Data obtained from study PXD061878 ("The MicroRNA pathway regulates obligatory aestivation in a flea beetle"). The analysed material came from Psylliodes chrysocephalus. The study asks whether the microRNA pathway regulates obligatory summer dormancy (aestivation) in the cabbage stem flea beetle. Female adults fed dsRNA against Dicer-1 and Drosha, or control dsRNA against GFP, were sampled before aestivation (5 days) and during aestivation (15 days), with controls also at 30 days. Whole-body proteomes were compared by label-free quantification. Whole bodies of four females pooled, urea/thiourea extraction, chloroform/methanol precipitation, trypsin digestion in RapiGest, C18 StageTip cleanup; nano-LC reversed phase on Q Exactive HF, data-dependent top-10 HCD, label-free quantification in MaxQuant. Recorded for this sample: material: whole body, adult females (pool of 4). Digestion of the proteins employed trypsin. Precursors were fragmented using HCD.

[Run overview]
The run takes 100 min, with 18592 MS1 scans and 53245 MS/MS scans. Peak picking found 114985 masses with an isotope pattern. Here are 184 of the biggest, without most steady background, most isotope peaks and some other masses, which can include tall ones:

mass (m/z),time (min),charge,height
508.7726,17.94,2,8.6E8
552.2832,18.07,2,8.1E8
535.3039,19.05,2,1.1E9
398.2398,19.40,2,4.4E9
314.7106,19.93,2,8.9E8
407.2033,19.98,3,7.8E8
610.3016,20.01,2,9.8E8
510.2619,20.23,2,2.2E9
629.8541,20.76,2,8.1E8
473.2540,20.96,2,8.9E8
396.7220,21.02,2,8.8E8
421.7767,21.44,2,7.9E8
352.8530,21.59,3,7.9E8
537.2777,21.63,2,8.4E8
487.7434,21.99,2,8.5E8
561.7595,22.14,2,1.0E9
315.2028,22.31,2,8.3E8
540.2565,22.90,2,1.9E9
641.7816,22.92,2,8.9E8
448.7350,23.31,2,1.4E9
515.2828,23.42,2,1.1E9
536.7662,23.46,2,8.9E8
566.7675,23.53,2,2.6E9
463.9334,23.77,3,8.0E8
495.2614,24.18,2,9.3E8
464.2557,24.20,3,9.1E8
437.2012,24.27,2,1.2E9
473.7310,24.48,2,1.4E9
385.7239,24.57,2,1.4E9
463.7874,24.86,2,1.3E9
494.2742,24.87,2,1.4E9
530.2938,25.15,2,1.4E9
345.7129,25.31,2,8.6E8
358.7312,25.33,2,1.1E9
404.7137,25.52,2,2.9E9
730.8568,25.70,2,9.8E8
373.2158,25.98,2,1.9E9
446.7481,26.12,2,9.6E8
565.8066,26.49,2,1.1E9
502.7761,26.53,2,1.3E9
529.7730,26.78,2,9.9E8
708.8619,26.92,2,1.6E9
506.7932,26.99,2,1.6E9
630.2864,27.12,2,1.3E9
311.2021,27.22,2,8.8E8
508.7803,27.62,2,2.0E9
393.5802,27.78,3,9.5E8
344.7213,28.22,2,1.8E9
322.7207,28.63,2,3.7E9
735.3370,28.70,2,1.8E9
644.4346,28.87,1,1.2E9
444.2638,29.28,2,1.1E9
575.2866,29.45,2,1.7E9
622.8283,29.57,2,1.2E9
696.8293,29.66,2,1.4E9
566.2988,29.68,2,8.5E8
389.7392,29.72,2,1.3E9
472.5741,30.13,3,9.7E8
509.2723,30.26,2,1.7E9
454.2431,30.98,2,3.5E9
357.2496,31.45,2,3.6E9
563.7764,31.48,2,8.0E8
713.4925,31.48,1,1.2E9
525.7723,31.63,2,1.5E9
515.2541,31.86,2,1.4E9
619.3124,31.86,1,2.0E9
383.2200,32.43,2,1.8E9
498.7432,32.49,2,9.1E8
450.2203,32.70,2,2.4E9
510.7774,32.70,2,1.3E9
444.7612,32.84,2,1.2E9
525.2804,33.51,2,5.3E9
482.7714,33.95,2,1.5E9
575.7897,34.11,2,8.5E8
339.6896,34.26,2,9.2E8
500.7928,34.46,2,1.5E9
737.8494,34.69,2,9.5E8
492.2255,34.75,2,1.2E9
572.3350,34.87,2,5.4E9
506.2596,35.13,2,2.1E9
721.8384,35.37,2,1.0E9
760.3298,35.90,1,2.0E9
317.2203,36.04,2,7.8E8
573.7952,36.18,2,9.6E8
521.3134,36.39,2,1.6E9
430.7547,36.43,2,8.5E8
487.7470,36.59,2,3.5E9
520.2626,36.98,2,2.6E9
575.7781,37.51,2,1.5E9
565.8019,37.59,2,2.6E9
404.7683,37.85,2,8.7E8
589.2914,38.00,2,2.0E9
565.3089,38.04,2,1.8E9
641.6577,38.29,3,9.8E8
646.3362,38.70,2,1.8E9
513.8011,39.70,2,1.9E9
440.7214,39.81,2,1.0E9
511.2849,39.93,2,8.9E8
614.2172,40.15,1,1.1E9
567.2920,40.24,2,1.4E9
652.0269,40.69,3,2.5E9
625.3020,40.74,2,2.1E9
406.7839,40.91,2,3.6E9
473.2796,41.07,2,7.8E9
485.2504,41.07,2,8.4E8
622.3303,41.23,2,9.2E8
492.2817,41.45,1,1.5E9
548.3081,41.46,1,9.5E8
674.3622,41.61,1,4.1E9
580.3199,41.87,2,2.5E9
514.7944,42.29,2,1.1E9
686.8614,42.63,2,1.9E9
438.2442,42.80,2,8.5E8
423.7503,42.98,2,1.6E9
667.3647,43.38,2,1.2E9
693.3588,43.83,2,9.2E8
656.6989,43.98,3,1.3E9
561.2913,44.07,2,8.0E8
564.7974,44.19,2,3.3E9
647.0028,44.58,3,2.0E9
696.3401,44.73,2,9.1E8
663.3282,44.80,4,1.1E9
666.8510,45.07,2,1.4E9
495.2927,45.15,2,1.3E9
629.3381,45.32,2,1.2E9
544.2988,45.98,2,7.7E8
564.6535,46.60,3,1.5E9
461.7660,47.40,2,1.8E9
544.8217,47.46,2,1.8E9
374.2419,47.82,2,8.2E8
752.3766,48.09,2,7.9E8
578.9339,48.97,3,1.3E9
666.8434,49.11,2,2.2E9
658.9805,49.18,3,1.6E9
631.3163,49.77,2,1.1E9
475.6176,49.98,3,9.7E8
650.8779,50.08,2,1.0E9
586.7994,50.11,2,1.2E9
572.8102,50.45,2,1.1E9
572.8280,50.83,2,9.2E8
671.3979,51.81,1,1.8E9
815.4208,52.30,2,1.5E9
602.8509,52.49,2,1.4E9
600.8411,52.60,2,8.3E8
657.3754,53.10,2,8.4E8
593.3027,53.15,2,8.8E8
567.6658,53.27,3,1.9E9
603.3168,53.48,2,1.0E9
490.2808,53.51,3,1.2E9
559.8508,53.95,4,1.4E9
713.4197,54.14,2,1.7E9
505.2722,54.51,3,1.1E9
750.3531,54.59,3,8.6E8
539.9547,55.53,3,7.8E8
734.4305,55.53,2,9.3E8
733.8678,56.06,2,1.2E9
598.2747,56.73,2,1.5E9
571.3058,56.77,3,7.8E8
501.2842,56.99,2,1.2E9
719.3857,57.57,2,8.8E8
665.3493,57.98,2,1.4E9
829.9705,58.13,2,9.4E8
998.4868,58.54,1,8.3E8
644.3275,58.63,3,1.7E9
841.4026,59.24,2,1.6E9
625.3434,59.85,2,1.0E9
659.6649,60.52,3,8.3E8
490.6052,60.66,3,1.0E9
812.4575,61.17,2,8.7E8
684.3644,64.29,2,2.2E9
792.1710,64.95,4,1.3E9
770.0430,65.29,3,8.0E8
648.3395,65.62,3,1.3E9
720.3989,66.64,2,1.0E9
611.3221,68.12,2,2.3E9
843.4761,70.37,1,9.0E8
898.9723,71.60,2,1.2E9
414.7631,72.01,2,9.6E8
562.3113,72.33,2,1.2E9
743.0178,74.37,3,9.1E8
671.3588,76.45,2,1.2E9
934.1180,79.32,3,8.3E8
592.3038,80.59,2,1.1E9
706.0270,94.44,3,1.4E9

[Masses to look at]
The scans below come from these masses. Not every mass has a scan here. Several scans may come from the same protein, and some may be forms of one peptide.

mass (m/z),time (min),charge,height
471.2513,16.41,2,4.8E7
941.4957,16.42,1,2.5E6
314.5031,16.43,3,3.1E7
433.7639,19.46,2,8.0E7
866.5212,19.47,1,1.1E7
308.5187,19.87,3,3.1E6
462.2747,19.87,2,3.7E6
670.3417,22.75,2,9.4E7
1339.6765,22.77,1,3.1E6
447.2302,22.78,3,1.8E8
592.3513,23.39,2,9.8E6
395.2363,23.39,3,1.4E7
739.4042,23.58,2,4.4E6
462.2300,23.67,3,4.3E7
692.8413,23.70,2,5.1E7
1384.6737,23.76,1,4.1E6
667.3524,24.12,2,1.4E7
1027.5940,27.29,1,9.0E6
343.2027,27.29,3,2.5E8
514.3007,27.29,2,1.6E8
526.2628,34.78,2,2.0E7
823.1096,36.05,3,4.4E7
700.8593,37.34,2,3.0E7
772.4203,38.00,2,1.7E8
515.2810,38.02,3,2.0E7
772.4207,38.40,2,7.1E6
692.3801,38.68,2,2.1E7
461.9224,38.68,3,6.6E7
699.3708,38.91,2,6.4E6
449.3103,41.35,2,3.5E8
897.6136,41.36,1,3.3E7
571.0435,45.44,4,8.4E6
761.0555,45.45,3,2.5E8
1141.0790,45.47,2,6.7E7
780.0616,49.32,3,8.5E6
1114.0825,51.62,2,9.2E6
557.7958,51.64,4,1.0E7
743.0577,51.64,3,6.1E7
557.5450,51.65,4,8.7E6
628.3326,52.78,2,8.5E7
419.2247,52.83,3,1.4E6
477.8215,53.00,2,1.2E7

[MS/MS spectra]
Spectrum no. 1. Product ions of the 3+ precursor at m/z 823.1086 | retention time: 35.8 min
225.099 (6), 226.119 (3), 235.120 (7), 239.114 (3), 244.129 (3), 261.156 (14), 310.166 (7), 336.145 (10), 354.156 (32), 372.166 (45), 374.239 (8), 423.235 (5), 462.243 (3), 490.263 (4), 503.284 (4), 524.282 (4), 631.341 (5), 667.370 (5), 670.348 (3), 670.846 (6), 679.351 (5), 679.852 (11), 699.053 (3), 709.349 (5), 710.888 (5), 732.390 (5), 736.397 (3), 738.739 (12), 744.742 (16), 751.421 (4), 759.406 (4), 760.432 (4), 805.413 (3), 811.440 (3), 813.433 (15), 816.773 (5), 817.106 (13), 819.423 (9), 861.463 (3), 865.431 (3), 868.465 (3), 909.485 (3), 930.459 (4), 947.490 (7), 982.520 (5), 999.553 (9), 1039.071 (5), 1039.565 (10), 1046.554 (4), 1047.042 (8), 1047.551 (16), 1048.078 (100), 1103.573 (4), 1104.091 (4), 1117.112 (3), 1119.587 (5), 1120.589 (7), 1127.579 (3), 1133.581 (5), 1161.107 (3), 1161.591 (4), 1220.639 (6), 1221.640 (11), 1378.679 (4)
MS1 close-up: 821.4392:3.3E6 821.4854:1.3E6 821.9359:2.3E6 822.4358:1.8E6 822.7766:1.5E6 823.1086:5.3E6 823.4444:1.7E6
Fragment matches:
261.156: y2 +NK
374.239: y3 +L
503.284: y4 +E
631.341: y6 +GA
732.390: y7 +T
819.423: y8 +S
1046.554: y10 +VQ
1133.581: y11 +S
999.553: y19(2+)
1048.078: y20(2+) +P
699.053: y20(3+)
744.742: y21(3+) +H
372.166: b3 +FSH
462.243: b8(2+)
667.370: b12(2+)
710.888: b13(2+) +S
982.520: b19(2+)
1047.042: b20(2+) +E
1103.573: b21(2+) +L
244.129: y2-NH3
930.459: y9-NH3
1039.071: y20-H2O(2+)
1039.565: y20-NH3(2+)
354.156: b3-H2O
751.421: b14-H2O(2+)
909.485: b17-H2O(2+)
816.773: prec-H2O(3+)
817.106: prec-NH3(3+)
225.099: internal-SH
235.120: internal-HP
1047.551: b20(2+) 13C
Best hit: FSHPGLQRPLSISVQSTGAELNK via the M+1 peak - 99%

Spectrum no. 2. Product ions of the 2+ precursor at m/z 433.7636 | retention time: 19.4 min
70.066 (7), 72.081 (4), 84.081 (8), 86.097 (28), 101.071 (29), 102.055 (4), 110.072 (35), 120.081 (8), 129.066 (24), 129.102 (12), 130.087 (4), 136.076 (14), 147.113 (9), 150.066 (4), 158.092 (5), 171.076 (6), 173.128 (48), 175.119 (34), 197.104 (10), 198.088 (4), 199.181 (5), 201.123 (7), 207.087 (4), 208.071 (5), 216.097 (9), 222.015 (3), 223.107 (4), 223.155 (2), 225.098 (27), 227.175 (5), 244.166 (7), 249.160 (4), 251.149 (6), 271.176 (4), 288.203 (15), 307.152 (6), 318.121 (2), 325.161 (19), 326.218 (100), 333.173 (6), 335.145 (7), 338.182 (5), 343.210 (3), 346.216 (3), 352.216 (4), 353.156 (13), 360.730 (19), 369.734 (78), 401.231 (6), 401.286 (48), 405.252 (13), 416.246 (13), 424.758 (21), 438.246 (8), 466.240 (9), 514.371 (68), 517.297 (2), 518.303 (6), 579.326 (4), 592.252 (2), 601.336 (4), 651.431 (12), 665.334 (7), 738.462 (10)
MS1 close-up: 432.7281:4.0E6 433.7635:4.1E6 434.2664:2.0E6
Fragment matches:
175.119: y1 +R
288.203: y2 +L
401.286: y3 +L
514.371: y4 +L
651.431: y5 +H
326.218: y5(2+)
738.462: y6 +S
369.734: y6(2+)
405.252: y7(2+) +A
129.066: b2 +GA
216.097: b3 +S
353.156: b4 +H
466.240: b5 +L
579.326: b6 +L
158.092: y1-NH3
271.176: y2-NH3
360.730: y6-H2O(2+)
198.088: b3-H2O
335.145: b4-H2O
101.071: a2
325.161: a4
438.246: a5
424.758: prec-H2O(2+)
197.104: internal-SH-CO
199.181: internal-LL-CO
207.087: internal-SH-H2O
223.155: internal-HL-CO
225.098: internal-SH
227.175: internal-LL
251.149: internal-HL
338.182: internal-SHL
86.097: immonium L/I
110.072: immonium H
Best hit: GASHLLLR - 99%

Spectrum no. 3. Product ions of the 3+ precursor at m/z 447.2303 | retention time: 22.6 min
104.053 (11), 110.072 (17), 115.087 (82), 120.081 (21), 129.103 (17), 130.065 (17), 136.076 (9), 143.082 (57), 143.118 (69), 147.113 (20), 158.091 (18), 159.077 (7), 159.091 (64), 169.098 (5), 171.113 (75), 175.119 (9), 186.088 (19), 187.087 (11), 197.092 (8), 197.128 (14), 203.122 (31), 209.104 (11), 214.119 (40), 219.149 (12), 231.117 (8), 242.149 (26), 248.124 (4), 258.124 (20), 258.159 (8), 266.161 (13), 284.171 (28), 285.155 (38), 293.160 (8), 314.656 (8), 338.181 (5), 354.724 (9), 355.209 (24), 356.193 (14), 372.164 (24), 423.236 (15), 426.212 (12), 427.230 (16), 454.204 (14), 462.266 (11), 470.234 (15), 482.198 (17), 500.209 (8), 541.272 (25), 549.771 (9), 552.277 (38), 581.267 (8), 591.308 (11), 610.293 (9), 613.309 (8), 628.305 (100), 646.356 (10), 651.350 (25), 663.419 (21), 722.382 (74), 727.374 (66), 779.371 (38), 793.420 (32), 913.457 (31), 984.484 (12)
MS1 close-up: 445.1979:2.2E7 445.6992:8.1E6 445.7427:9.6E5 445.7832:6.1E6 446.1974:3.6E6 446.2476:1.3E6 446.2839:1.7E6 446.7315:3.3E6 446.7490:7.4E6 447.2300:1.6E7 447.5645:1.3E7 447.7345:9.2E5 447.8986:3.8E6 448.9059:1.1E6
Fragment matches:
147.113: y1 +K
284.171: y2 +H
355.209: y3 +A
470.234: y4 +D
541.272: y5 +A
628.305: y6 +S
314.656: y6(2+)
727.374: y7 +V
913.457: y8 +W
984.484: y9 +A
549.771: y10(2+) +N
143.082: b2 +AA
242.149: b3 +V
356.193: b4 +N
427.230: b5 +A
613.309: b6 +W
129.103: y1-H2O
266.161: y2-H2O
610.293: y6-H2O
338.181: b4-H2O
115.087: a2
143.118: internal-AV-CO
158.091: internal-NA-CO
159.077: internal-SA
171.113: internal-AV
186.088: internal-NA
209.104: internal-AH
214.119: internal-VN
258.124: internal-AW
285.155: internal-AVN
372.164: internal-NAW
110.072: immonium H
159.091: immonium W
Best hit: AAVNAWVSADAHK - 99%

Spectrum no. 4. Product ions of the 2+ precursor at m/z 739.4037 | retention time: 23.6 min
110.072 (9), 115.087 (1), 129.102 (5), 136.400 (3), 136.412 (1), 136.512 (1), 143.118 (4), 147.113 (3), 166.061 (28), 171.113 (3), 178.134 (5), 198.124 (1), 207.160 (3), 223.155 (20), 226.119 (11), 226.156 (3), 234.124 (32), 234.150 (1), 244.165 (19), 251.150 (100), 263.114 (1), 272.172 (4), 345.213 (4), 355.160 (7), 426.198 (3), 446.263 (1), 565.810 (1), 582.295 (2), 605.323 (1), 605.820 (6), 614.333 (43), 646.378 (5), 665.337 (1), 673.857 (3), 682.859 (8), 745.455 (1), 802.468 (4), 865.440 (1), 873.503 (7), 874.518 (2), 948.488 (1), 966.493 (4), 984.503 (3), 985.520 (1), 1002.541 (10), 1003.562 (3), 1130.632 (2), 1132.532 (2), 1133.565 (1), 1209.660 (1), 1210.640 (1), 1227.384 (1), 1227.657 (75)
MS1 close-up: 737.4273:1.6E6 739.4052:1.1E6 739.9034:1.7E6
Fragment matches:
147.113: y1 +K
244.165: y2 +P
345.213: y3 +T
446.263: y4 +T
646.378: y6 +SL
802.468: y8 +GV
873.503: y9 +A
1002.541: y10 +E
565.810: y11(2+) +Q
1227.657: y12 +P
614.333: y12(2+)
682.859: y13(2+) +H
251.150: b2 +LH
129.102: y1-H2O
226.156: y2-H2O
985.520: y10-NH3
1209.660: y12-H2O
1210.640: y12-NH3
605.323: y12-H2O(2+)
605.820: y12-NH3(2+)
673.857: y13-H2O(2+)
223.155: a2
198.124: internal-PQ-CO
226.119: internal-PQ
355.160: internal-PQE
426.198: internal-PQEA
110.072: immonium H
Best hit: LHPQEAGVSLTTPK - 99%

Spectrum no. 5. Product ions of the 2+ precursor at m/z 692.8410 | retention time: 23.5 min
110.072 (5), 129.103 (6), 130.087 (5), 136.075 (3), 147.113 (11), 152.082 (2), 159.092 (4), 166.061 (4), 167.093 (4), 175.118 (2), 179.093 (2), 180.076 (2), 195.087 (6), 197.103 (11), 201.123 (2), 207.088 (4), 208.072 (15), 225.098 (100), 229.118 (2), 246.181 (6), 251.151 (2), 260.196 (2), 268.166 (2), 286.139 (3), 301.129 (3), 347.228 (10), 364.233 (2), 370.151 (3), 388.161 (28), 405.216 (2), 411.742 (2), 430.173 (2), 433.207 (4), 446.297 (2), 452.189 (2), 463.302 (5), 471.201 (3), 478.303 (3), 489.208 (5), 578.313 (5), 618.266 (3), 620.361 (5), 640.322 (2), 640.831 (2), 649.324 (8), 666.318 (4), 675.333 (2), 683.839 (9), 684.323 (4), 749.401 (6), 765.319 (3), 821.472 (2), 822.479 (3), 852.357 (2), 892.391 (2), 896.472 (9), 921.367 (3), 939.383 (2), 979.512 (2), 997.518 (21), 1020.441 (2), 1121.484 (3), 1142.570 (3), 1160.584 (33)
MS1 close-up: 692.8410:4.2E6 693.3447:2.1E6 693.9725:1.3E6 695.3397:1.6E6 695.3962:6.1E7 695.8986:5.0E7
Fragment matches:
147.113: y1 +K
246.181: y2 +V
347.228: y3 +T
446.297: y4 +V
620.361: y6 +SS
749.401: y7 +E
896.472: y8 +F
997.518: y9 +T
1160.584: y10 +Y
649.324: y11(2+) +H
225.098: b2 +SH
388.161: b3 +Y
489.208: b4 +T
765.319: b6 +FE
852.357: b7 +S
939.383: b8 +S
129.103: y1-H2O
130.087: y1-NH3
979.512: y9-H2O
1142.570: y10-H2O
640.322: y11-H2O(2+)
207.088: b2-H2O
370.151: b3-H2O
471.201: b4-H2O
618.266: b5-H2O
921.367: b8-H2O
1020.441: b9-H2O
1121.484: b10-H2O
197.103: a2
683.839: prec-H2O(2+)
684.323: prec-NH3(2+)
201.123: internal-VT
301.129: internal-HY
110.072: immonium H
136.075: immonium Y
Best hit: SHYTFESSVTVK - 99%

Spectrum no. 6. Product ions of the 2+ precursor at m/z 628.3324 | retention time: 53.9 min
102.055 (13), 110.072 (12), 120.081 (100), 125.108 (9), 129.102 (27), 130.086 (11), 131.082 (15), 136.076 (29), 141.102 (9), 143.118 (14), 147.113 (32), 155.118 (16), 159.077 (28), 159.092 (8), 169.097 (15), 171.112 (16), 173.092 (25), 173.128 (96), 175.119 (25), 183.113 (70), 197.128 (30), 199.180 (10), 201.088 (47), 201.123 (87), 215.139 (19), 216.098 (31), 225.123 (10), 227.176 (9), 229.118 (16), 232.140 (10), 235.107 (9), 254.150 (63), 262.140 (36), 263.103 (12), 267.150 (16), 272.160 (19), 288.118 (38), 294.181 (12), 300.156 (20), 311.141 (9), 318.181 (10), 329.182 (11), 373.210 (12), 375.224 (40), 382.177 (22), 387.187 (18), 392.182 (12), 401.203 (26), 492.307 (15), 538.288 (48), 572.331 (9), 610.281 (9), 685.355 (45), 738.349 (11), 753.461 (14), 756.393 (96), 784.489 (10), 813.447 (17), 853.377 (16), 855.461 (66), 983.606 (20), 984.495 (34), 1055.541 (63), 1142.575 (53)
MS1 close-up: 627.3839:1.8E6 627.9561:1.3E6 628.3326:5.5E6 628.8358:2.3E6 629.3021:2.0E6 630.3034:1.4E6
Fragment matches:
147.113: y1 +K
262.140: y2 +D
375.224: y3 +L
538.288: y4 +Y
685.355: y5 +F
756.393: y6 +A
855.461: y7 +V
984.495: y8 +E
1055.541: y9 +A
1142.575: y10 +S
201.123: b2 +LS
272.160: b3 +A
401.203: b4 +E
129.102: y1-H2O
130.086: y1-NH3
183.113: b2-H2O
254.150: b3-H2O
173.128: a2
373.210: a4
131.082: internal-SA-CO
143.118: internal-VA-CO
159.077: internal-SA
171.112: internal-VA
173.092: internal-AE-CO
201.088: internal-AE
229.118: internal-EV
288.118: internal-SAE
300.156: internal-AEV
311.141: internal-FY
318.181: internal-VAF
382.177: internal-AFY
387.187: internal-SAEV
392.182: internal-YLD
102.055: immonium E
120.081: immonium F
136.076: immonium Y
Best hit: LSAEVAFYLDK - 99%

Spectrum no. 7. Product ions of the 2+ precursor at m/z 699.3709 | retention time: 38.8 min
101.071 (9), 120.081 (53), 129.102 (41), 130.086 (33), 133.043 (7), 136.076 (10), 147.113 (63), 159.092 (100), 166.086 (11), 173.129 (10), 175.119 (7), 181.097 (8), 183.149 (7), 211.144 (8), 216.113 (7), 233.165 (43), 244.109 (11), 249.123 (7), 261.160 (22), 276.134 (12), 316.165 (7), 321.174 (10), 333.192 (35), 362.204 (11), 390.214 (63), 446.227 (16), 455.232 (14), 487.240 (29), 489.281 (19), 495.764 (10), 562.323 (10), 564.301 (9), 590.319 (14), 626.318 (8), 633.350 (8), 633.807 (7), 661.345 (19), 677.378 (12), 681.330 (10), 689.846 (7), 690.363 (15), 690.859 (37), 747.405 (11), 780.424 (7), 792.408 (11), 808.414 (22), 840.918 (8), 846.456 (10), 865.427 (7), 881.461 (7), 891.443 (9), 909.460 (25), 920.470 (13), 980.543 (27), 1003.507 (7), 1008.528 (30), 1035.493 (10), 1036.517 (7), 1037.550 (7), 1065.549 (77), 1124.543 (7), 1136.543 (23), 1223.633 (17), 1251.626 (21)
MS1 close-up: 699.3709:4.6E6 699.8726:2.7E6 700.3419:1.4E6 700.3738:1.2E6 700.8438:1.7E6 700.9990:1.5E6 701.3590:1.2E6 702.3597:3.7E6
Fragment matches:
147.113: y1 +K
333.192: y2 +W
390.214: y3 +G
489.281: y4 +V
661.345: b6
808.414: b7 +F
909.460: b8 +T
455.232: b8(2+)
1008.528: b9 +V
1065.549: b10 +G
1251.626: b11 +W
626.318: b11(2+)
129.102: y1-H2O
130.086: y1-NH3
316.165: y2-NH3
891.443: b8-H2O
446.227: b8-H2O(2+)
495.764: b9-H2O(2+)
633.350: a6
881.461: a8
1037.550: a10
1223.633: a11
690.363: prec-H2O(2+)
690.859: prec-NH3(2+)
216.113: internal-GW-CO
244.109: internal-GW
249.123: internal-FT
120.081: immonium F
159.092: immonium W
Best hit: RFNTAAFTVGWK - 99%

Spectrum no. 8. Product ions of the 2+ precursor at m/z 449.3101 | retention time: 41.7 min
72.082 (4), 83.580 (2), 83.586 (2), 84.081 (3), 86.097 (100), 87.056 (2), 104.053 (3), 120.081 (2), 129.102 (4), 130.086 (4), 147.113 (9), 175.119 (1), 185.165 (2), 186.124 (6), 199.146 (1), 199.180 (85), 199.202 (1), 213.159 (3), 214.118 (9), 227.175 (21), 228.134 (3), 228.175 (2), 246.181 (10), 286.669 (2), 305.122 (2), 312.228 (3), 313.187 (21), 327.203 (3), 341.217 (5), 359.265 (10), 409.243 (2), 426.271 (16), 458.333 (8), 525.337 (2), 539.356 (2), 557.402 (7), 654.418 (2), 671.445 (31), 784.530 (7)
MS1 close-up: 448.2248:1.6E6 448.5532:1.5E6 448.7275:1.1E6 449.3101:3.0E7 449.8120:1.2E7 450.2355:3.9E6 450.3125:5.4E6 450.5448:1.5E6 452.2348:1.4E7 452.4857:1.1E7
Fragment matches:
147.113: y1 +K
246.181: y2 +V
359.265: y3 +I
458.333: y4 +V
557.402: y5 +V
671.445: y6 +N
784.530: y7 +L
227.175: b2 +LL
341.217: b3 +N
539.356: b5 +VV
129.102: y1-H2O
130.086: y1-NH3
654.418: y6-NH3
199.180: a2
185.165: internal-VI-CO
186.124: internal-NV-CO
199.146: internal-VV
213.159: internal-VI
214.118: internal-NV
228.134: internal-LN
312.228: internal-VVI
313.187: internal-NVV
327.203: internal-LNV
426.271: internal-LNVV
72.082: immonium V
84.081: immonium K-NH3
86.097: immonium L/I
87.056: immonium N
Best hit: LLNVVIVK - 99%

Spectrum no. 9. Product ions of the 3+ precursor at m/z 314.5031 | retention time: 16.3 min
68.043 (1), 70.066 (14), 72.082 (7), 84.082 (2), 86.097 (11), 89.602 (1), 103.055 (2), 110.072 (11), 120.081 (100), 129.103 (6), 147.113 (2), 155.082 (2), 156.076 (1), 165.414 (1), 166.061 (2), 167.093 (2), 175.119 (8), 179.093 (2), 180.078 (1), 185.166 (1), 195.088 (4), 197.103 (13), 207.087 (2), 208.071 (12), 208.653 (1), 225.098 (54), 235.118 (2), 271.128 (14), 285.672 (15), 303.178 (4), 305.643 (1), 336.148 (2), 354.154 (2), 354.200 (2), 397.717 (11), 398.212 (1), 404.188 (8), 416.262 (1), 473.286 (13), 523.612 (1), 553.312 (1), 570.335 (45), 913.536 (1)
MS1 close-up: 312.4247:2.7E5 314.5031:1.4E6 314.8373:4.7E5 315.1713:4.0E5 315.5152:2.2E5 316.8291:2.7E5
Fragment matches:
175.119: y1 +R
303.178: y2 +Q
416.262: y3 +L
473.286: y4 +G
570.335: y5 +P
285.672: y5(2+)
354.200: y6(2+) +H
397.717: y7(2+) +S
553.312: y5-NH3
354.154: b3-H2O
155.082: internal-PG
197.103: internal-SH-CO
207.087: internal-SH-H2O
225.098: internal-SH
235.118: internal-HP
70.066: immonium P
86.097: immonium L/I
110.072: immonium H
120.081: immonium F
Best hit: FSHPGLQR - 99%

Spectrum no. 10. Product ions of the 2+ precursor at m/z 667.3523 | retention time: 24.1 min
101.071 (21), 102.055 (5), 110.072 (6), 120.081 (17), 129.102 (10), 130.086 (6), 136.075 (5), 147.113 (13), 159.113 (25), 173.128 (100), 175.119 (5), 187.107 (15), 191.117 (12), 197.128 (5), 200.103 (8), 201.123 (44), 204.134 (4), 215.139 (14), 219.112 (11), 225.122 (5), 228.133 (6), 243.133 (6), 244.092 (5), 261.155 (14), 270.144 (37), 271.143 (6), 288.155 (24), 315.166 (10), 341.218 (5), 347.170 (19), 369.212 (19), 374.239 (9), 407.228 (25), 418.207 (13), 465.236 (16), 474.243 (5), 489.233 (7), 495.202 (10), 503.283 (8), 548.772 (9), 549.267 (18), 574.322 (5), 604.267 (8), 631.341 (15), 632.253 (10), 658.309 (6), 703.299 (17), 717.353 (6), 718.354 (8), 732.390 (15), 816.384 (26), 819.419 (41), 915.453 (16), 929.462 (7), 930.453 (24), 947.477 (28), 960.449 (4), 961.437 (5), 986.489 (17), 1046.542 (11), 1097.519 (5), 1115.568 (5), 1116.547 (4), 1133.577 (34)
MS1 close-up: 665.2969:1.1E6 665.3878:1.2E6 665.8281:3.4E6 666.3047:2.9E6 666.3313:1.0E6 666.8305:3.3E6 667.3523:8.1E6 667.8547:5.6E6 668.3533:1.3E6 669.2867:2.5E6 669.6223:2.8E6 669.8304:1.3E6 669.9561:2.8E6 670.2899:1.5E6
Fragment matches:
147.113: y1 +K
261.155: y2 +N
374.239: y3 +L
503.283: y4 +E
574.322: y5 +A
631.341: y6 +G
732.390: y7 +T
819.419: y8 +S
947.477: y9 +Q
474.243: y9(2+)
1046.542: y10 +V
1133.577: y11 +S
201.123: b2 +SI
288.155: b3 +S
129.102: y1-H2O
130.086: y1-NH3
929.462: y9-H2O
930.453: y9-NH3
465.236: y9-H2O(2+)
1115.568: y11-H2O
1116.547: y11-NH3
270.144: b3-H2O
369.212: b4-H2O
173.128: a2
159.113: internal-SV-CO
187.107: internal-SV
215.139: internal-EL-CO
225.122: internal-EL-H2O
228.133: internal-VQ
243.133: internal-EL
315.166: internal-SVQ
101.071: immonium Q
102.055: immonium E
Best hit: SISVQSTGAELNK - 99%

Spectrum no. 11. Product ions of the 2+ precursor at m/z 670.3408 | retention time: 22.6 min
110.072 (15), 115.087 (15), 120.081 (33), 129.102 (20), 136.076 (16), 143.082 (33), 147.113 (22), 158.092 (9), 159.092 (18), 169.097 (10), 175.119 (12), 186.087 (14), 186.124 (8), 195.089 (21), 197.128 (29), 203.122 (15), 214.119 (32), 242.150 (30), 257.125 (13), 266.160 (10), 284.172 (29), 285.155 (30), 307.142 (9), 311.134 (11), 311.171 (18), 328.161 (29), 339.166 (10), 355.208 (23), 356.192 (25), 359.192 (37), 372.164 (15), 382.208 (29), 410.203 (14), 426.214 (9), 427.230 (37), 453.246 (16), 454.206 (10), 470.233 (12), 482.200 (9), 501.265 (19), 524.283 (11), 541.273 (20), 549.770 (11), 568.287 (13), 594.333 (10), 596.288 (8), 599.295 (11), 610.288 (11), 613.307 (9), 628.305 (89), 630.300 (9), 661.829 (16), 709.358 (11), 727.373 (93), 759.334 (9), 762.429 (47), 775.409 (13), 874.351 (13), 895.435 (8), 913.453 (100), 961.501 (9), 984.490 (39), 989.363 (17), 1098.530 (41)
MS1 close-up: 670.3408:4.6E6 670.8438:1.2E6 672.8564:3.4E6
Same neutral mass as scan 3, in a different charge state and at about the same time. The peaks in common include scan 3's y3, y4, y5, y6, y7, y8, y9 and y10(2+).
Fragment matches:
147.113: y1 +K
284.172: y2 +H
355.208: y3 +A
470.233: y4 +D
541.273: y5 +A
628.305: y6 +S
727.373: y7 +V
913.453: y8 +W
984.490: y9 +A
1098.530: y10 +N
549.770: y10(2+)
143.082: b2 +AA
242.150: b3 +V
356.192: b4 +N
427.230: b5 +A
613.307: b6 +W
129.102: y1-H2O
266.160: y2-H2O
610.288: y6-H2O
709.358: y7-H2O
895.435: y8-H2O
339.166: b4-NH3
410.203: b5-NH3
596.288: b6-NH3
115.087: a2
661.829: prec-NH3(2+)
158.092: internal-NA-CO
186.087: internal-NA
186.124: internal-VN-CO
214.119: internal-VN
285.155: internal-AVN
372.164: internal-NAW
110.072: immonium H
159.092: immonium W
Best hit: AAVNAWVSADAHK - 99%

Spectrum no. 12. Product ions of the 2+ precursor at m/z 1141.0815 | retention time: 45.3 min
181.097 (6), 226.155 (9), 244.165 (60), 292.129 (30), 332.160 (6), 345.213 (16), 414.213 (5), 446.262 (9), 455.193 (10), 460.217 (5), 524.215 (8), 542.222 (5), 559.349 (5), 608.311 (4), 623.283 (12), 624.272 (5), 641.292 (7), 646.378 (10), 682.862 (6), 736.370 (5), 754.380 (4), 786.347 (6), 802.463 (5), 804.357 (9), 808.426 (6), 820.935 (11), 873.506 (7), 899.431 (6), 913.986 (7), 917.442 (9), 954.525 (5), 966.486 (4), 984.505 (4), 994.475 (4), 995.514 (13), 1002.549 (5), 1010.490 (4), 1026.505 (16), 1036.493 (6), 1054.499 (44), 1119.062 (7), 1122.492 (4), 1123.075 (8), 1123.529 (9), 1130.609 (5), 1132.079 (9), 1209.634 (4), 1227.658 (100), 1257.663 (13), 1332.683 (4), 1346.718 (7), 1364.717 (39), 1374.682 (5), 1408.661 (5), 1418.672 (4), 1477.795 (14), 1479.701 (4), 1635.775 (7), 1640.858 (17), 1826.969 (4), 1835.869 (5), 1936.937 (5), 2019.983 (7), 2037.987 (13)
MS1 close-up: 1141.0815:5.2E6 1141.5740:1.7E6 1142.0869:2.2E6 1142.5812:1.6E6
Compared with scan 4, the neutral mass is about 803.36 Da heavier. The peaks in common include that scan's y3, y4, y6, y8, y9, y10, y12 and y13(2+). Moved by the same mass: scan 4's b2 to 1054.499 (b8 here).
Fragment matches:
244.165: y2 +PK
345.213: y3 +T
446.262: y4 +T
559.349: y5 +L
646.378: y6 +S
802.463: y8 +GV
873.506: y9 +A
1002.549: y10 +E
1130.609: y11 +Q
1227.658: y12 +P
1364.717: y13 +H
682.862: y13(2+)
1477.795: y14 +L
1640.858: y15 +Y
820.935: y15(2+)
1826.969: y17 +SV
913.986: y17(2+)
995.514: y18(2+) +Y
292.129: b2 +YQ
455.193: b3 +Y
542.222: b4 +S
641.292: b5 +V
804.357: b6 +Y
917.442: b7 +L
1054.499: b8 +H
1408.661: b11 +PQE
1479.701: b12 +A
1635.775: b14 +GV
1936.937: b17 +SLT
2037.987: b18 +T
226.155: y2-H2O
1209.634: y12-H2O
1346.718: y13-H2O
524.215: b4-H2O
623.283: b5-H2O
624.272: b5-NH3
786.347: b6-H2O
899.431: b7-H2O
1036.493: b8-H2O
2019.983: b18-H2O
1010.490: b18-H2O(2+)
1026.505: a8
1132.079: prec-H2O(2+)
414.213: internal-YLH
Best hit: YQYSVYLHPQEAGVSLTTPK - 99%

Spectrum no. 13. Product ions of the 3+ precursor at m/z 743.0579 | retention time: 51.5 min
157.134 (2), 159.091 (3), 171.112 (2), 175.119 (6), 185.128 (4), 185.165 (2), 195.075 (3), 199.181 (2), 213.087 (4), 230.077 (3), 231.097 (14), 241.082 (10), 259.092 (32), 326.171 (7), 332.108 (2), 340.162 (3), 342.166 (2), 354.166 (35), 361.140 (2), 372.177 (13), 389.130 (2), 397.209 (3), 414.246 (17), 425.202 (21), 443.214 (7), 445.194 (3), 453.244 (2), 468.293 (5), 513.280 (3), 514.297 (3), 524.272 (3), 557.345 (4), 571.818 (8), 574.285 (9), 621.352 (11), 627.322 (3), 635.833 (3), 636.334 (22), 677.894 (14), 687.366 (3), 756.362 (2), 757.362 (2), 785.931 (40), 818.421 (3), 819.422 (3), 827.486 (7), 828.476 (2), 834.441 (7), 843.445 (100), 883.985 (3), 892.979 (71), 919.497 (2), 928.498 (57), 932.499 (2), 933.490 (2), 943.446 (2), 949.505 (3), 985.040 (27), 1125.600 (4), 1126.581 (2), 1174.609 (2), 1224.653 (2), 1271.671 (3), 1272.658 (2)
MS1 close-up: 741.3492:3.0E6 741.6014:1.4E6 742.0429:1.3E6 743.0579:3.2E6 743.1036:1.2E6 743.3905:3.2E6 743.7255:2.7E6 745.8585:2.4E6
Fragment matches:
175.119: y1 +R
557.345: y5
827.486: y7 +NR
414.246: y7(2+)
571.818: y10(2+) +SLD
621.352: y11(2+) +V
677.894: y12(2+) +I
785.931: y14(2+) +SE
843.445: y15(2+) +D
892.979: y16(2+) +V
928.498: y17(2+) +A
985.040: y18(2+) +L
259.092: b2 +EE
372.177: b3 +L
443.214: b4 +A
1125.600: y10-NH3
834.441: y15-H2O(2+)
919.497: y17-H2O(2+)
241.082: b2-H2O
354.166: b3-H2O
425.202: b4-H2O
524.272: b5-H2O
231.097: a2
157.134: internal-LA-CO
171.112: internal-AV
185.128: internal-LA
230.077: internal-DN
332.108: internal-DSE
445.194: internal-DSEI
Best hit: EELAVDSEIVSLDNRPVVSR - 99%

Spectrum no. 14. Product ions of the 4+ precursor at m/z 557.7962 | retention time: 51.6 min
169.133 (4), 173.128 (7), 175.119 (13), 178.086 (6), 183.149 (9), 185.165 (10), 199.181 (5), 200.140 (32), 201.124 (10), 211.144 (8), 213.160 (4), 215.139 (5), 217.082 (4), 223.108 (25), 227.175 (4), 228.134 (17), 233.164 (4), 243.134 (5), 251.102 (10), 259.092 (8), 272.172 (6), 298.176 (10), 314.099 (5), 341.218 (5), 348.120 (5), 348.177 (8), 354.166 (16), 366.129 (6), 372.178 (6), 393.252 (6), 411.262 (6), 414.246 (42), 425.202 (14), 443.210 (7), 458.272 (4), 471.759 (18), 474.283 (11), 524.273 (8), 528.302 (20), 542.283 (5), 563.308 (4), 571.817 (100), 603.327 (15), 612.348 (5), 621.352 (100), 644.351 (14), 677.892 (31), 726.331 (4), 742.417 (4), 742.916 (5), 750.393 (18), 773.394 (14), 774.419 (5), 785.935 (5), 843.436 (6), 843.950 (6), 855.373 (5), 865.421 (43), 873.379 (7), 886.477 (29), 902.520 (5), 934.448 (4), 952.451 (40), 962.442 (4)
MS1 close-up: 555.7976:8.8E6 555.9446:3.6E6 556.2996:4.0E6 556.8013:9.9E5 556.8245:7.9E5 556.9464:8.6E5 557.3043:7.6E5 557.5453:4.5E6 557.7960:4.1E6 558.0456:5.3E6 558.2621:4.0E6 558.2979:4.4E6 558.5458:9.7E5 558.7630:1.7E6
Fragment matches:
175.119: y1 +R
414.246: y7(2+)
471.759: y8(2+) +D
528.302: y9(2+) +L
571.817: y10(2+) +S
621.352: y11(2+) +V
677.892: y12(2+) +I
742.417: y13(2+) +E
785.935: y14(2+) +S
843.436: y15(2+) +D
259.092: b2 +EE
372.178: b3 +L
443.210: b4 +A
542.283: b5 +V
873.379: b8 +DSE
563.308: y10-NH3(2+)
612.348: y11-H2O(2+)
354.166: b3-H2O
425.202: b4-H2O
524.273: b5-H2O
726.331: b7-H2O
855.373: b8-H2O
173.128: internal-SL-CO
185.165: internal-IV-CO
201.124: internal-SL
213.160: internal-IV
215.139: internal-EL-CO
217.082: internal-SE
243.134: internal-EL
742.916: y13(2+) 13C
Best hit: EELAVDSEIVSLDNRPVVSR via the M+1 peak - 98%

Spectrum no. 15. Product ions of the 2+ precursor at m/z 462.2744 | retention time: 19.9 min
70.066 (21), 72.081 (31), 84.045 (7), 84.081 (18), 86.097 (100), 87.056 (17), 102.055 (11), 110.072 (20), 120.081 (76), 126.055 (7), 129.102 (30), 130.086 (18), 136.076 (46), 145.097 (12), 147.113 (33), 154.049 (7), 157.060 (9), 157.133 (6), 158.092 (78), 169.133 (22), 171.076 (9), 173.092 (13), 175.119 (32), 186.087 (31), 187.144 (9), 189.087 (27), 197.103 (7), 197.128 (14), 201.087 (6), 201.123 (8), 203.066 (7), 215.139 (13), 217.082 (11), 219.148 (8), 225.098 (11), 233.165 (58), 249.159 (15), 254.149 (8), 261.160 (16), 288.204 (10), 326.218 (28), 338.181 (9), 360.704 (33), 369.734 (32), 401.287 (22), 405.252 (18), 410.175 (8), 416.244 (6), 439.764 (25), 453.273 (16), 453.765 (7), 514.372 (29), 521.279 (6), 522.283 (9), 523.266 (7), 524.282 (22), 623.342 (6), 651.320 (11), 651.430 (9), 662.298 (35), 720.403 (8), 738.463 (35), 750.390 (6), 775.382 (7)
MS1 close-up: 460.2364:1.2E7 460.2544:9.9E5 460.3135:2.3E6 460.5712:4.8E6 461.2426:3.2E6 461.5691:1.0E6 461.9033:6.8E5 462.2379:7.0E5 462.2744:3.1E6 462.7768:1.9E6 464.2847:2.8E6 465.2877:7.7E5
Against scan 2, the neutral mass is about 57.02 Da heavier. Recurring here: scan 2's y2, y3, y4, y5, y5(2+), y6, y6(2+) and y7(2+). Shifted by that mass: scan 2's b2 to 186.087, b4 to 410.175, b5 to 523.266.
Fragment matches:
175.119: y1 +R
288.204: y2 +L
401.287: y3 +L
514.372: y4 +L
651.430: y5 +H
326.218: y5(2+)
738.463: y6 +S
369.734: y6(2+)
405.252: y7(2+) +A
186.087: b2 +[Carbamidomethyl]-GA
410.175: b4 +SH
523.266: b5 +L
87.056: a1
158.092: a2
453.273: prec-H2O(2+)
453.765: prec-NH3(2+)
338.181: internal-SHL
86.097: immonium L/I
110.072: immonium H
Best hit: [Carbamidomethyl]-GASHLLLR - 85%; or something unlisted - 15%

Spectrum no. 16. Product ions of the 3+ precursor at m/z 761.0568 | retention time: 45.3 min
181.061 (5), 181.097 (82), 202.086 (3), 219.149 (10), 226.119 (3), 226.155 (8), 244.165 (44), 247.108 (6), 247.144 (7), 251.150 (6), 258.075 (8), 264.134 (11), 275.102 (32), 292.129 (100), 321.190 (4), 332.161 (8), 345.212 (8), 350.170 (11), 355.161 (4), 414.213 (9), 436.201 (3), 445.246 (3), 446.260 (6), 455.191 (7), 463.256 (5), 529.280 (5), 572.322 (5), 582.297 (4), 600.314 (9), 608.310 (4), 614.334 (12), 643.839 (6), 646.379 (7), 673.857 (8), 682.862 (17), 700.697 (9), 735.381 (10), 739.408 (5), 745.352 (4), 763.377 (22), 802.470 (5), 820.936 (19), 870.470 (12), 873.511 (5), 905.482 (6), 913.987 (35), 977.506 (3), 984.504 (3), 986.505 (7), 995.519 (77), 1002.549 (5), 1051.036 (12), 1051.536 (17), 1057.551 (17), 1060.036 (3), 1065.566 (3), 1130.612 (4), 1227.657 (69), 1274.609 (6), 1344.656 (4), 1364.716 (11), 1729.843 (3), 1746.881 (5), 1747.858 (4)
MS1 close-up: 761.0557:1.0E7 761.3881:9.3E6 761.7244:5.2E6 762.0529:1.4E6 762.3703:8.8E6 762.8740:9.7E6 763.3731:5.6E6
Same neutral mass as scan 12, in a different charge state and at about the same time. The peaks in common include that scan's y10, y11, y12, y13, y13(2+), y15(2+), y17(2+) and y18(2+).
Fragment matches:
244.165: y2 +PK
345.212: y3 +T
446.260: y4 +T
646.379: y6 +SL
802.470: y8 +GV
873.511: y9 +A
1002.549: y10 +E
1130.612: y11 +Q
1227.657: y12 +P
614.334: y12(2+)
1364.716: y13 +H
682.862: y13(2+)
739.408: y14(2+) +L
820.936: y15(2+) +Y
870.470: y16(2+) +V
913.987: y17(2+) +S
995.519: y18(2+) +Y
292.129: b2 +YQ
455.191: b3 +Y
226.155: y2-H2O
673.857: y13-H2O(2+)
905.482: y17-NH3(2+)
986.505: y18-H2O(2+)
1051.036: y19-NH3(2+)
275.102: b2-NH3
264.134: a2
226.119: internal-PQ
251.150: internal-LH
332.161: internal-YSV-H2O
350.170: internal-YSV
355.161: internal-PQE
414.213: internal-YLH
463.256: internal-SVYL
1051.536: y19-NH3(2+) 13C
Best hit: YQYSVYLHPQEAGVSLTTPK - 99%

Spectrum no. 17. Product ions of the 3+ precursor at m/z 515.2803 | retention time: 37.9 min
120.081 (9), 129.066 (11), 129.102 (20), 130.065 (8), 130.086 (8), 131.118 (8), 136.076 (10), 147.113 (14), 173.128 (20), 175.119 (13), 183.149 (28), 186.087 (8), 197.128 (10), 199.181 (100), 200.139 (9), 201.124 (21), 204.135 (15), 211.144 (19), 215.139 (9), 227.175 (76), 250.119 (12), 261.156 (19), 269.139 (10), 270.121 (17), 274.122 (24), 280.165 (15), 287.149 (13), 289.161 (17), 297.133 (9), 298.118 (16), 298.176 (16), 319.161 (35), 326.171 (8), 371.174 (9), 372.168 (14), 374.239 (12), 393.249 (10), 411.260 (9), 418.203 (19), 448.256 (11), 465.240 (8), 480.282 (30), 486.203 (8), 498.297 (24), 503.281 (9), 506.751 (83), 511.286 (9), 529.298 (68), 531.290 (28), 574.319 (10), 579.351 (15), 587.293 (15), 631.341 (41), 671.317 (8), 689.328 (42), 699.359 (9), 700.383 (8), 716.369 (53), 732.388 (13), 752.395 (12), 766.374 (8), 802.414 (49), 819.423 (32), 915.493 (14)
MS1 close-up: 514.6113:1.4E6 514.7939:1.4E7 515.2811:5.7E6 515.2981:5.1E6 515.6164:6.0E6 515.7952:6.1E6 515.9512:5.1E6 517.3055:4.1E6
Compared with scan 10, the neutral mass is about 210.13 Da heavier. Shared peaks include scan 10's y1, y2, y3, y4, y5, y6, y7 and y8. Shifted by that mass: that scan's b2 to 411.260 (b4 here), b3 to 498.297 (b5 here).
Fragment matches:
147.113: y1 +K
261.156: y2 +N
374.239: y3 +L
503.281: y4 +E
574.319: y5 +A
631.341: y6 +G
732.388: y7 +T
819.423: y8 +S
211.144: b2 +PL
298.176: b3 +S
411.260: b4 +I
498.297: b5 +S
129.102: y1-H2O
130.086: y1-NH3
465.240: y9-H2O(2+)
280.165: b3-H2O
393.249: b4-H2O
480.282: b5-H2O
579.351: b6-H2O
183.149: a2
Best hit: PLSISVQSTGAELNK - 99%

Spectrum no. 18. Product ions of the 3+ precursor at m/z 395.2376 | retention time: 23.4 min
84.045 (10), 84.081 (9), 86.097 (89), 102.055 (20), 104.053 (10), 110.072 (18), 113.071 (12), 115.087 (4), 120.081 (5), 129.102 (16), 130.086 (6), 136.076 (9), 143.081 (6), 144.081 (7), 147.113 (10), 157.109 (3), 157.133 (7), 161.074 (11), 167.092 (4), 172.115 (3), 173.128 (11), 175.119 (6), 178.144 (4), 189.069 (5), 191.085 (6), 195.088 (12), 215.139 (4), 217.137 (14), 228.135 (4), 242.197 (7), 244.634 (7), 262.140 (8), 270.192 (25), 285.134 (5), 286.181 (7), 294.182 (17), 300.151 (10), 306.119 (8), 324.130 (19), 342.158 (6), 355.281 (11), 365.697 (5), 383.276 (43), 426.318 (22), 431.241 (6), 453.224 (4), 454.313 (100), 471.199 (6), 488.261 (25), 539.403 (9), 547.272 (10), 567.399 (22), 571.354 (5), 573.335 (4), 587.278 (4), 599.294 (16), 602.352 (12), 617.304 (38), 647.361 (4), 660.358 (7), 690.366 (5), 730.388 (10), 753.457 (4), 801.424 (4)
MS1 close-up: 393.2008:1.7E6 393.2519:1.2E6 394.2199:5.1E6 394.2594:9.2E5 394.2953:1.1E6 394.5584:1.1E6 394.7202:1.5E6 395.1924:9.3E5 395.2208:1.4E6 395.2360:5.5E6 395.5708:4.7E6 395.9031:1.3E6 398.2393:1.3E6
Fragment matches:
147.113: y1 +K
294.182: y2 +F
431.241: y3 +H
488.261: y4 +G
244.634: y4(2+)
617.304: y5 +E
730.388: y6 +L
365.697: y6(2+)
801.424: y7 +A
270.192: b2 +RI
383.276: b3 +I
454.313: b4 +A
567.399: b5 +L
753.457: b7 +EG
129.102: y1-H2O
130.086: y1-NH3
599.294: y5-H2O
300.151: y5-H2O(2+)
242.197: a2
355.281: a3
426.318: a4
539.403: a5
167.092: internal-GH-CO
195.088: internal-GH
285.134: internal-HF
306.119: internal-EGH-H2O
324.130: internal-EGH
342.158: internal-GHF
471.199: internal-EGHF
84.045: immonium E-H2O
84.081: immonium K-NH3
86.097: immonium L/I
102.055: immonium E
110.072: immonium H
120.081: immonium F
Best hit: RIIALEGHFK - 99%

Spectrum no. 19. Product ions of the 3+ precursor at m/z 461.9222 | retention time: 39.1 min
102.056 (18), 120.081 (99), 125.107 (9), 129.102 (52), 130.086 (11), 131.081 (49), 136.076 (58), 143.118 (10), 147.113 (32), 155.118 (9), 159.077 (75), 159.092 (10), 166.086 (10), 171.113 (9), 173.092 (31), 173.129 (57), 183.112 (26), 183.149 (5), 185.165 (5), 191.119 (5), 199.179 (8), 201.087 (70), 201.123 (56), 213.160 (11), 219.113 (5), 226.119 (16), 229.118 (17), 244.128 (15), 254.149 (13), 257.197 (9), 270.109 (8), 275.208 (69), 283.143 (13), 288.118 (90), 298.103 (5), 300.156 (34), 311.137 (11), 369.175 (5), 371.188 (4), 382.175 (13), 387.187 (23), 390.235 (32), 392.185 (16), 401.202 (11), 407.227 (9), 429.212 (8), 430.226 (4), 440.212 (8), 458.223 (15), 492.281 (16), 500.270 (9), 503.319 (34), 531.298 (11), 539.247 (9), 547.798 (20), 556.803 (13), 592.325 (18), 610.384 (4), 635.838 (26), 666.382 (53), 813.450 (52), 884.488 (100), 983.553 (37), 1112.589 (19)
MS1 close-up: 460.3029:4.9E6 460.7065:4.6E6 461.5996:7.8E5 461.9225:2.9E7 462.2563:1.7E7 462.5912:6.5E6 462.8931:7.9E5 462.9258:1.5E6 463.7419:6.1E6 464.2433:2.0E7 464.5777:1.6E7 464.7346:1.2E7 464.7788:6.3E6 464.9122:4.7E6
Compared with scan 6, the neutral mass is about 128.09 Da heavier. Recurring here: scan 6's b2, b4 and y1. Shifted by that mass: scan 6's y2 to 390.235 (y3 here), y3 to 503.319 (y4 here), y4 to 666.382 (y5 here), y5 to 813.450 (y6 here), y6 to 884.488 (y7 here).
Fragment matches:
147.113: y1 +K
275.208: y2 +K
390.235: y3 +D
503.319: y4 +L
666.382: y5 +Y
813.450: y6 +F
407.227: y6(2+)
884.488: y7 +A
983.553: y8 +V
492.281: y8(2+)
1112.589: y9 +E
556.803: y9(2+)
592.325: y10(2+) +A
635.838: y11(2+) +S
201.123: b2 +LS
401.202: b4 +AE
500.270: b5 +V
129.102: y1-H2O
130.086: y1-NH3
257.197: y2-H2O
547.798: y9-H2O(2+)
183.112: b2-H2O
254.149: b3-H2O
173.129: a2
131.081: internal-SA-CO
143.118: internal-VA-CO
159.077: internal-SA
171.113: internal-VA
173.092: internal-AE-CO
191.119: internal-AF-CO
201.087: internal-AE
219.113: internal-AF
229.118: internal-EV
244.128: internal-DK
270.109: internal-SAE-H2O
283.143: internal-FY-CO
288.118: internal-SAE
300.156: internal-AEV
311.137: internal-FY
382.175: internal-AFY
387.187: internal-SAEV
539.247: internal-FYLD
102.056: immonium E
120.081: immonium F
136.076: immonium Y
Best hit: LSAEVAFYLDKK - 99%

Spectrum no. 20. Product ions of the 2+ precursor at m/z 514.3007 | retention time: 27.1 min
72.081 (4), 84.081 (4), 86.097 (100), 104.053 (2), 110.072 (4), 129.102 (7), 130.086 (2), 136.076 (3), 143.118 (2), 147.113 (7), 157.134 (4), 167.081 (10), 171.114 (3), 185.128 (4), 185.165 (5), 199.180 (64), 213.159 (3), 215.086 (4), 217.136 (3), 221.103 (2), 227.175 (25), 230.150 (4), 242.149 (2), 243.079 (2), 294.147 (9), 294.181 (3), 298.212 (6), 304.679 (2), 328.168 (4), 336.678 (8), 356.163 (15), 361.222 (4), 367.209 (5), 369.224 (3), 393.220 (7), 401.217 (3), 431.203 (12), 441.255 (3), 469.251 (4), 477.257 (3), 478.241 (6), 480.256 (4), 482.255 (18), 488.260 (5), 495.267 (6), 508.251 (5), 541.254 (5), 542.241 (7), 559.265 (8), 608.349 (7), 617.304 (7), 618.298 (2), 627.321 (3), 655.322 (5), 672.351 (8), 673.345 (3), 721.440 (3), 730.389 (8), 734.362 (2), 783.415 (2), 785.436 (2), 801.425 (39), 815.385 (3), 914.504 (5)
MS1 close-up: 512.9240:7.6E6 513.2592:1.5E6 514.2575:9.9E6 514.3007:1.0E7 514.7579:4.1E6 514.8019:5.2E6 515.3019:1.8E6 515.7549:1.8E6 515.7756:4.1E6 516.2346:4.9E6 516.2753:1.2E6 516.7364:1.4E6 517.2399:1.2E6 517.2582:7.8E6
Relative to scan 18, this peptide measures about 156.10 Da lighter. Shared peaks include that scan's y1, y2, y4, y5, y6 and y7. Shifted by that mass: scan 18's b3 to 227.175 (b2 here), b4 to 298.212 (b3 here).
Fragment matches:
147.113: y1 +K
294.181: y2 +F
488.260: y4 +GH
617.304: y5 +E
730.389: y6 +L
801.425: y7 +A
401.217: y7(2+)
914.504: y8 +I
227.175: b2 +II
298.212: b3 +A
129.102: y1-H2O
130.086: y1-NH3
783.415: y7-H2O
199.180: a2
157.134: internal-IA-CO
185.128: internal-IA
84.081: immonium K-NH3
86.097: immonium L/I
110.072: immonium H
Best hit: IIALEGHFK - 99%

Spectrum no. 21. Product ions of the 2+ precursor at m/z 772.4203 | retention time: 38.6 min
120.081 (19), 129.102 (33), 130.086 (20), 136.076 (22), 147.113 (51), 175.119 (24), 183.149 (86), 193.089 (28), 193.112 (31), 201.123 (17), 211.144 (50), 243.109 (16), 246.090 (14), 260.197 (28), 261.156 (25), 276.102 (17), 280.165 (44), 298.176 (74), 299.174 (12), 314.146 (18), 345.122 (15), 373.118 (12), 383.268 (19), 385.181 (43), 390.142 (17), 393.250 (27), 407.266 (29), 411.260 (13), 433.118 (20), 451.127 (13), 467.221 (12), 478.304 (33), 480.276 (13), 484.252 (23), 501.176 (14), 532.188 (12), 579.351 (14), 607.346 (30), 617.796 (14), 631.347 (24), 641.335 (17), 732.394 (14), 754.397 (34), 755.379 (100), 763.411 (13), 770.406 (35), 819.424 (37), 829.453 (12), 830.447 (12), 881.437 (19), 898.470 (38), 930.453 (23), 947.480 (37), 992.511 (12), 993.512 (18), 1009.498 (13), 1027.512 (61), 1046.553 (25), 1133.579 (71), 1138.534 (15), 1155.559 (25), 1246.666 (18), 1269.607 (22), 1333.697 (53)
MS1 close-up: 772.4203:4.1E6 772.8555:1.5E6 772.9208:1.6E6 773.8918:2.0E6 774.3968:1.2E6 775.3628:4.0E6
The same neutral mass as scan 17, at another charge. The peaks in common include scan 17's b2, b3, b4, y1, y2, y6, y7 and y8.
Fragment matches:
147.113: y1 +K
261.156: y2 +N
631.347: y6
732.394: y7 +T
819.424: y8 +S
947.480: y9 +Q
1046.553: y10 +V
1133.579: y11 +S
1246.666: y12 +I
1333.697: y13 +S
211.144: b2 +PL
298.176: b3 +S
411.260: b4 +I
129.102: y1-H2O
130.086: y1-NH3
930.453: y9-NH3
280.165: b3-H2O
393.250: b4-H2O
579.351: b6-H2O
183.149: a2
383.268: a4
763.411: prec-H2O(2+)
201.123: internal-LS
Best hit: PLSISVQSTGAELNK - 99%

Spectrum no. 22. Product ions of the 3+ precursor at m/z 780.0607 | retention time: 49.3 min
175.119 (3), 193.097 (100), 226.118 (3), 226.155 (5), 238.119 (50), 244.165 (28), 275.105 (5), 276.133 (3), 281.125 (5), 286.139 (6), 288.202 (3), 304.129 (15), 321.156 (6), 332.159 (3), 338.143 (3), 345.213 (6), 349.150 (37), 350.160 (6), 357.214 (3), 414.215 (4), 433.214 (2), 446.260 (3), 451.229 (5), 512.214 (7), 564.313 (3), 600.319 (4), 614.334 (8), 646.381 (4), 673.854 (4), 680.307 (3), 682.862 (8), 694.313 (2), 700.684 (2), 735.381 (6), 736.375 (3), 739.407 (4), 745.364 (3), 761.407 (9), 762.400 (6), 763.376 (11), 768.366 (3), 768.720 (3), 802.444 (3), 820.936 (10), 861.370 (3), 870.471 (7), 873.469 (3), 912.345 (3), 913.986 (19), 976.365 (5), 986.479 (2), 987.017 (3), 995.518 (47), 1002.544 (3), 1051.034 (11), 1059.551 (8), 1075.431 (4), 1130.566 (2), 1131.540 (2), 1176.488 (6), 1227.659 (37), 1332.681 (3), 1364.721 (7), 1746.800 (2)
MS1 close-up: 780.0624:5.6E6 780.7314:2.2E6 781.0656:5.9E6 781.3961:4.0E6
Against scan 16, this peptide measures about 57.01 Da heavier. Shared peaks include that scan's y12(2+), y13, y13(2+), y14(2+), y15(2+), y16(2+), y17(2+) and y18(2+). Moved by the same mass: scan 16's b2 to 349.150, b3 to 512.214.
Fragment matches:
244.165: y2 +PK
345.213: y3 +T
446.260: y4 +T
646.381: y6 +SL
1002.544: y10
1227.659: y12 +PQ
614.334: y12(2+)
1364.721: y13 +H
682.862: y13(2+)
739.407: y14(2+) +L
820.936: y15(2+) +Y
870.471: y16(2+) +V
913.986: y17(2+) +S
995.518: y18(2+) +Y
1059.551: y19(2+) +Q
349.150: b2 +[Carbamidomethyl]-YQ
512.214: b3 +Y
861.370: b6 +SVY
226.155: y2-H2O
673.854: y13-H2O(2+)
1051.034: y19-NH3(2+)
680.307: b5-H2O
193.097: a1
321.156: a2
226.118: internal-PQ
357.214: internal-GVSL
414.215: internal-YLH
Best hit: [Carbamidomethyl]-YQYSVYLHPQEAGVSLTTPK - 85%; or something unlisted - 15%

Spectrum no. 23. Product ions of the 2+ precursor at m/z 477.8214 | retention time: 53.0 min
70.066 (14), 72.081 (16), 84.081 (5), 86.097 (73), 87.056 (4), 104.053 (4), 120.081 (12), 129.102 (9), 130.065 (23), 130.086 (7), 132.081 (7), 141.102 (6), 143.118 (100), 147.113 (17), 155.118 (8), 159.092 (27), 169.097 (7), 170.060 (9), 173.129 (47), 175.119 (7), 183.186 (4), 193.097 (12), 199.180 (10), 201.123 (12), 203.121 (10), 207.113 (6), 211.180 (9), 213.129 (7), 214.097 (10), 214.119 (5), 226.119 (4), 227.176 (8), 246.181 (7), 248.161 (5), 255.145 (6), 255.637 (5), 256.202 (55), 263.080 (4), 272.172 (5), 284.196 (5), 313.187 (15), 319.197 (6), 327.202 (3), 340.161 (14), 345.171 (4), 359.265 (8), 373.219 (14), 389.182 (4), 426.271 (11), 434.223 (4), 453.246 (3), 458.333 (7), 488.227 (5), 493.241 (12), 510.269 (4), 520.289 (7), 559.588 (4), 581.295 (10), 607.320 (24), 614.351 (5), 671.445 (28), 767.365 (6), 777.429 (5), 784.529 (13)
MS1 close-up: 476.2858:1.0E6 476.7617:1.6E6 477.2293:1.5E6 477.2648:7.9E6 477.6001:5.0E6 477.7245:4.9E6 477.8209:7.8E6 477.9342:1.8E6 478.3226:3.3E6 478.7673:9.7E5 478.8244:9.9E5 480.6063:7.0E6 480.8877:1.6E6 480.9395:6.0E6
Relative to scan 8, the neutral mass is about 57.02 Da heavier. Shared peaks include that scan's y1, y2, y3, y4, y6 and y7. Shifted by that mass: that scan's b2 to 284.196.
Fragment matches:
147.113: y1 +K
246.181: y2 +V
359.265: y3 +I
458.333: y4 +V
671.445: y6 +NV
784.529: y7 +L
284.196: b2 +[Carbamidomethyl]-LL
129.102: y1-H2O
130.086: y1-NH3
143.118: a1
256.202: a2
214.119: internal-NV
313.187: internal-NVV
327.202: internal-LNV
426.271: internal-LNVV
72.081: immonium V
84.081: immonium K-NH3
86.097: immonium L/I
87.056: immonium N
Best hit: [Carbamidomethyl]-LLNVVIVK - 75%; or something unlisted - 25%

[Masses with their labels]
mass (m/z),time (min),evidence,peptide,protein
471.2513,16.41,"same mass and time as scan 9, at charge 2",FSHPGLQR,Apolipophorin (A0A9P0CET2)
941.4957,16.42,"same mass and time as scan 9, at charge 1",FSHPGLQR,Apolipophorin (A0A9P0CET2)
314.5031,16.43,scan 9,FSHPGLQR,Apolipophorin (A0A9P0CET2)
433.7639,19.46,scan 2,GASHLLLR,Apolipophorin (A0A9P0CET2)
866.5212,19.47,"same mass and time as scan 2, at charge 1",GASHLLLR,Apolipophorin (A0A9P0CET2)
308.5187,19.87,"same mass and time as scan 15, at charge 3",[Carbamidomethyl]-GASHLLLR,Apolipophorin (A0A9P0CET2)
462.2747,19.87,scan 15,[Carbamidomethyl]-GASHLLLR,Apolipophorin (A0A9P0CET2)
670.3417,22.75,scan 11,AAVNAWVSADAHK,Apolipophorin (A0A9P0CET2)
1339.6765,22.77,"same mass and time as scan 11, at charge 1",AAVNAWVSADAHK,Apolipophorin (A0A9P0CET2)
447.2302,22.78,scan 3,AAVNAWVSADAHK,Apolipophorin (A0A9P0CET2)
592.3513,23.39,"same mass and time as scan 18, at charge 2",RIIALEGHFK,Apolipophorin (A0A9P0CET2)
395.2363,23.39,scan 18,RIIALEGHFK,Apolipophorin (A0A9P0CET2)
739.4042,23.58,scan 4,LHPQEAGVSLTTPK,Apolipophorin (A0A9P0CET2)
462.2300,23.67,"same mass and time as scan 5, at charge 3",SHYTFESSVTVK,Apolipophorin (A0A9P0CET2)
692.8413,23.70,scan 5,SHYTFESSVTVK,Apolipophorin (A0A9P0CET2)
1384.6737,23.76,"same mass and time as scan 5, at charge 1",SHYTFESSVTVK,Apolipophorin (A0A9P0CET2)
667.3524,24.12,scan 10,SISVQSTGAELNK,Apolipophorin (A0A9P0CET2)
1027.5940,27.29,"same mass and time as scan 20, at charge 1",IIALEGHFK,Apolipophorin (A0A9P0CET2)
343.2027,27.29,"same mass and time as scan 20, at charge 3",IIALEGHFK,Apolipophorin (A0A9P0CET2)
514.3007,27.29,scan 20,IIALEGHFK,Apolipophorin (A0A9P0CET2)
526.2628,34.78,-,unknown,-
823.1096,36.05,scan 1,FSHPGLQRPLSISVQSTGAELNK via the M+1 peak,Apolipophorin (A0A9P0CET2)
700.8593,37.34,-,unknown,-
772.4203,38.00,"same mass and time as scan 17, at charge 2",PLSISVQSTGAELNK,Apolipophorin (A0A9P0CET2)
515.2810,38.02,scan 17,PLSISVQSTGAELNK,Apolipophorin (A0A9P0CET2)
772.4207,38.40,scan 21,PLSISVQSTGAELNK,Apolipophorin (A0A9P0CET2)
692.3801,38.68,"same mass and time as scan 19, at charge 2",LSAEVAFYLDKK,Apolipophorin (A0A9P0CET2)
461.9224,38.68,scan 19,LSAEVAFYLDKK,Apolipophorin (A0A9P0CET2)
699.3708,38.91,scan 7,RFNTAAFTVGWK,Apolipophorin (A0A9P0CET2)
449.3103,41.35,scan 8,LLNVVIVK,Apolipophorin (A0A9P0CET2)
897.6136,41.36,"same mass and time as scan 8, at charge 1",LLNVVIVK,Apolipophorin (A0A9P0CET2)
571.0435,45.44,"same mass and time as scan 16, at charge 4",YQYSVYLHPQEAGVSLTTPK,Apolipophorin (A0A9P0CET2)
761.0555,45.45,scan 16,YQYSVYLHPQEAGVSLTTPK,Apolipophorin (A0A9P0CET2)
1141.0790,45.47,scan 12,YQYSVYLHPQEAGVSLTTPK,Apolipophorin (A0A9P0CET2)
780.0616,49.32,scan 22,[Carbamidomethyl]-YQYSVYLHPQEAGVSLTTPK,Apolipophorin (A0A9P0CET2)
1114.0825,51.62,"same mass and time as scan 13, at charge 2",EELAVDSEIVSLDNRPVVSR,Apolipophorin (A0A9P0CET2)
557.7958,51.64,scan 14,EELAVDSEIVSLDNRPVVSR via the M+1 peak,Apolipophorin (A0A9P0CET2)
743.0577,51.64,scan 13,EELAVDSEIVSLDNRPVVSR,Apolipophorin (A0A9P0CET2)
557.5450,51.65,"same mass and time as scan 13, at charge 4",EELAVDSEIVSLDNRPVVSR,Apolipophorin (A0A9P0CET2)
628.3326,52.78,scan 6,LSAEVAFYLDK,Apolipophorin (A0A9P0CET2)
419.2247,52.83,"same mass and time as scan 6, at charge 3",LSAEVAFYLDK,Apolipophorin (A0A9P0CET2)
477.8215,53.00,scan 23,[Carbamidomethyl]-LLNVVIVK (uncertain),"Apolipophorin (A0A9P0CET2), if the peptide is right"

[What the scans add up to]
- Scans 1, 2, 3, 4, 5, 6, 7, 8, 9, 10, 11, 12, 13, 14, 15, 16, 17, 18, 19, 20, 21 and 22: 16 peptides of Apolipophorin (PSYICH_LOCUS3168, A0A9P0CET2). These scans cover residues 2122-2151, 2163-2174, 2181-2193, 2204-2226, 2259-2270, 2319-2334, 2344-2363 and 2368-2379 of its 3356 residues. Scan 23 may belong here too.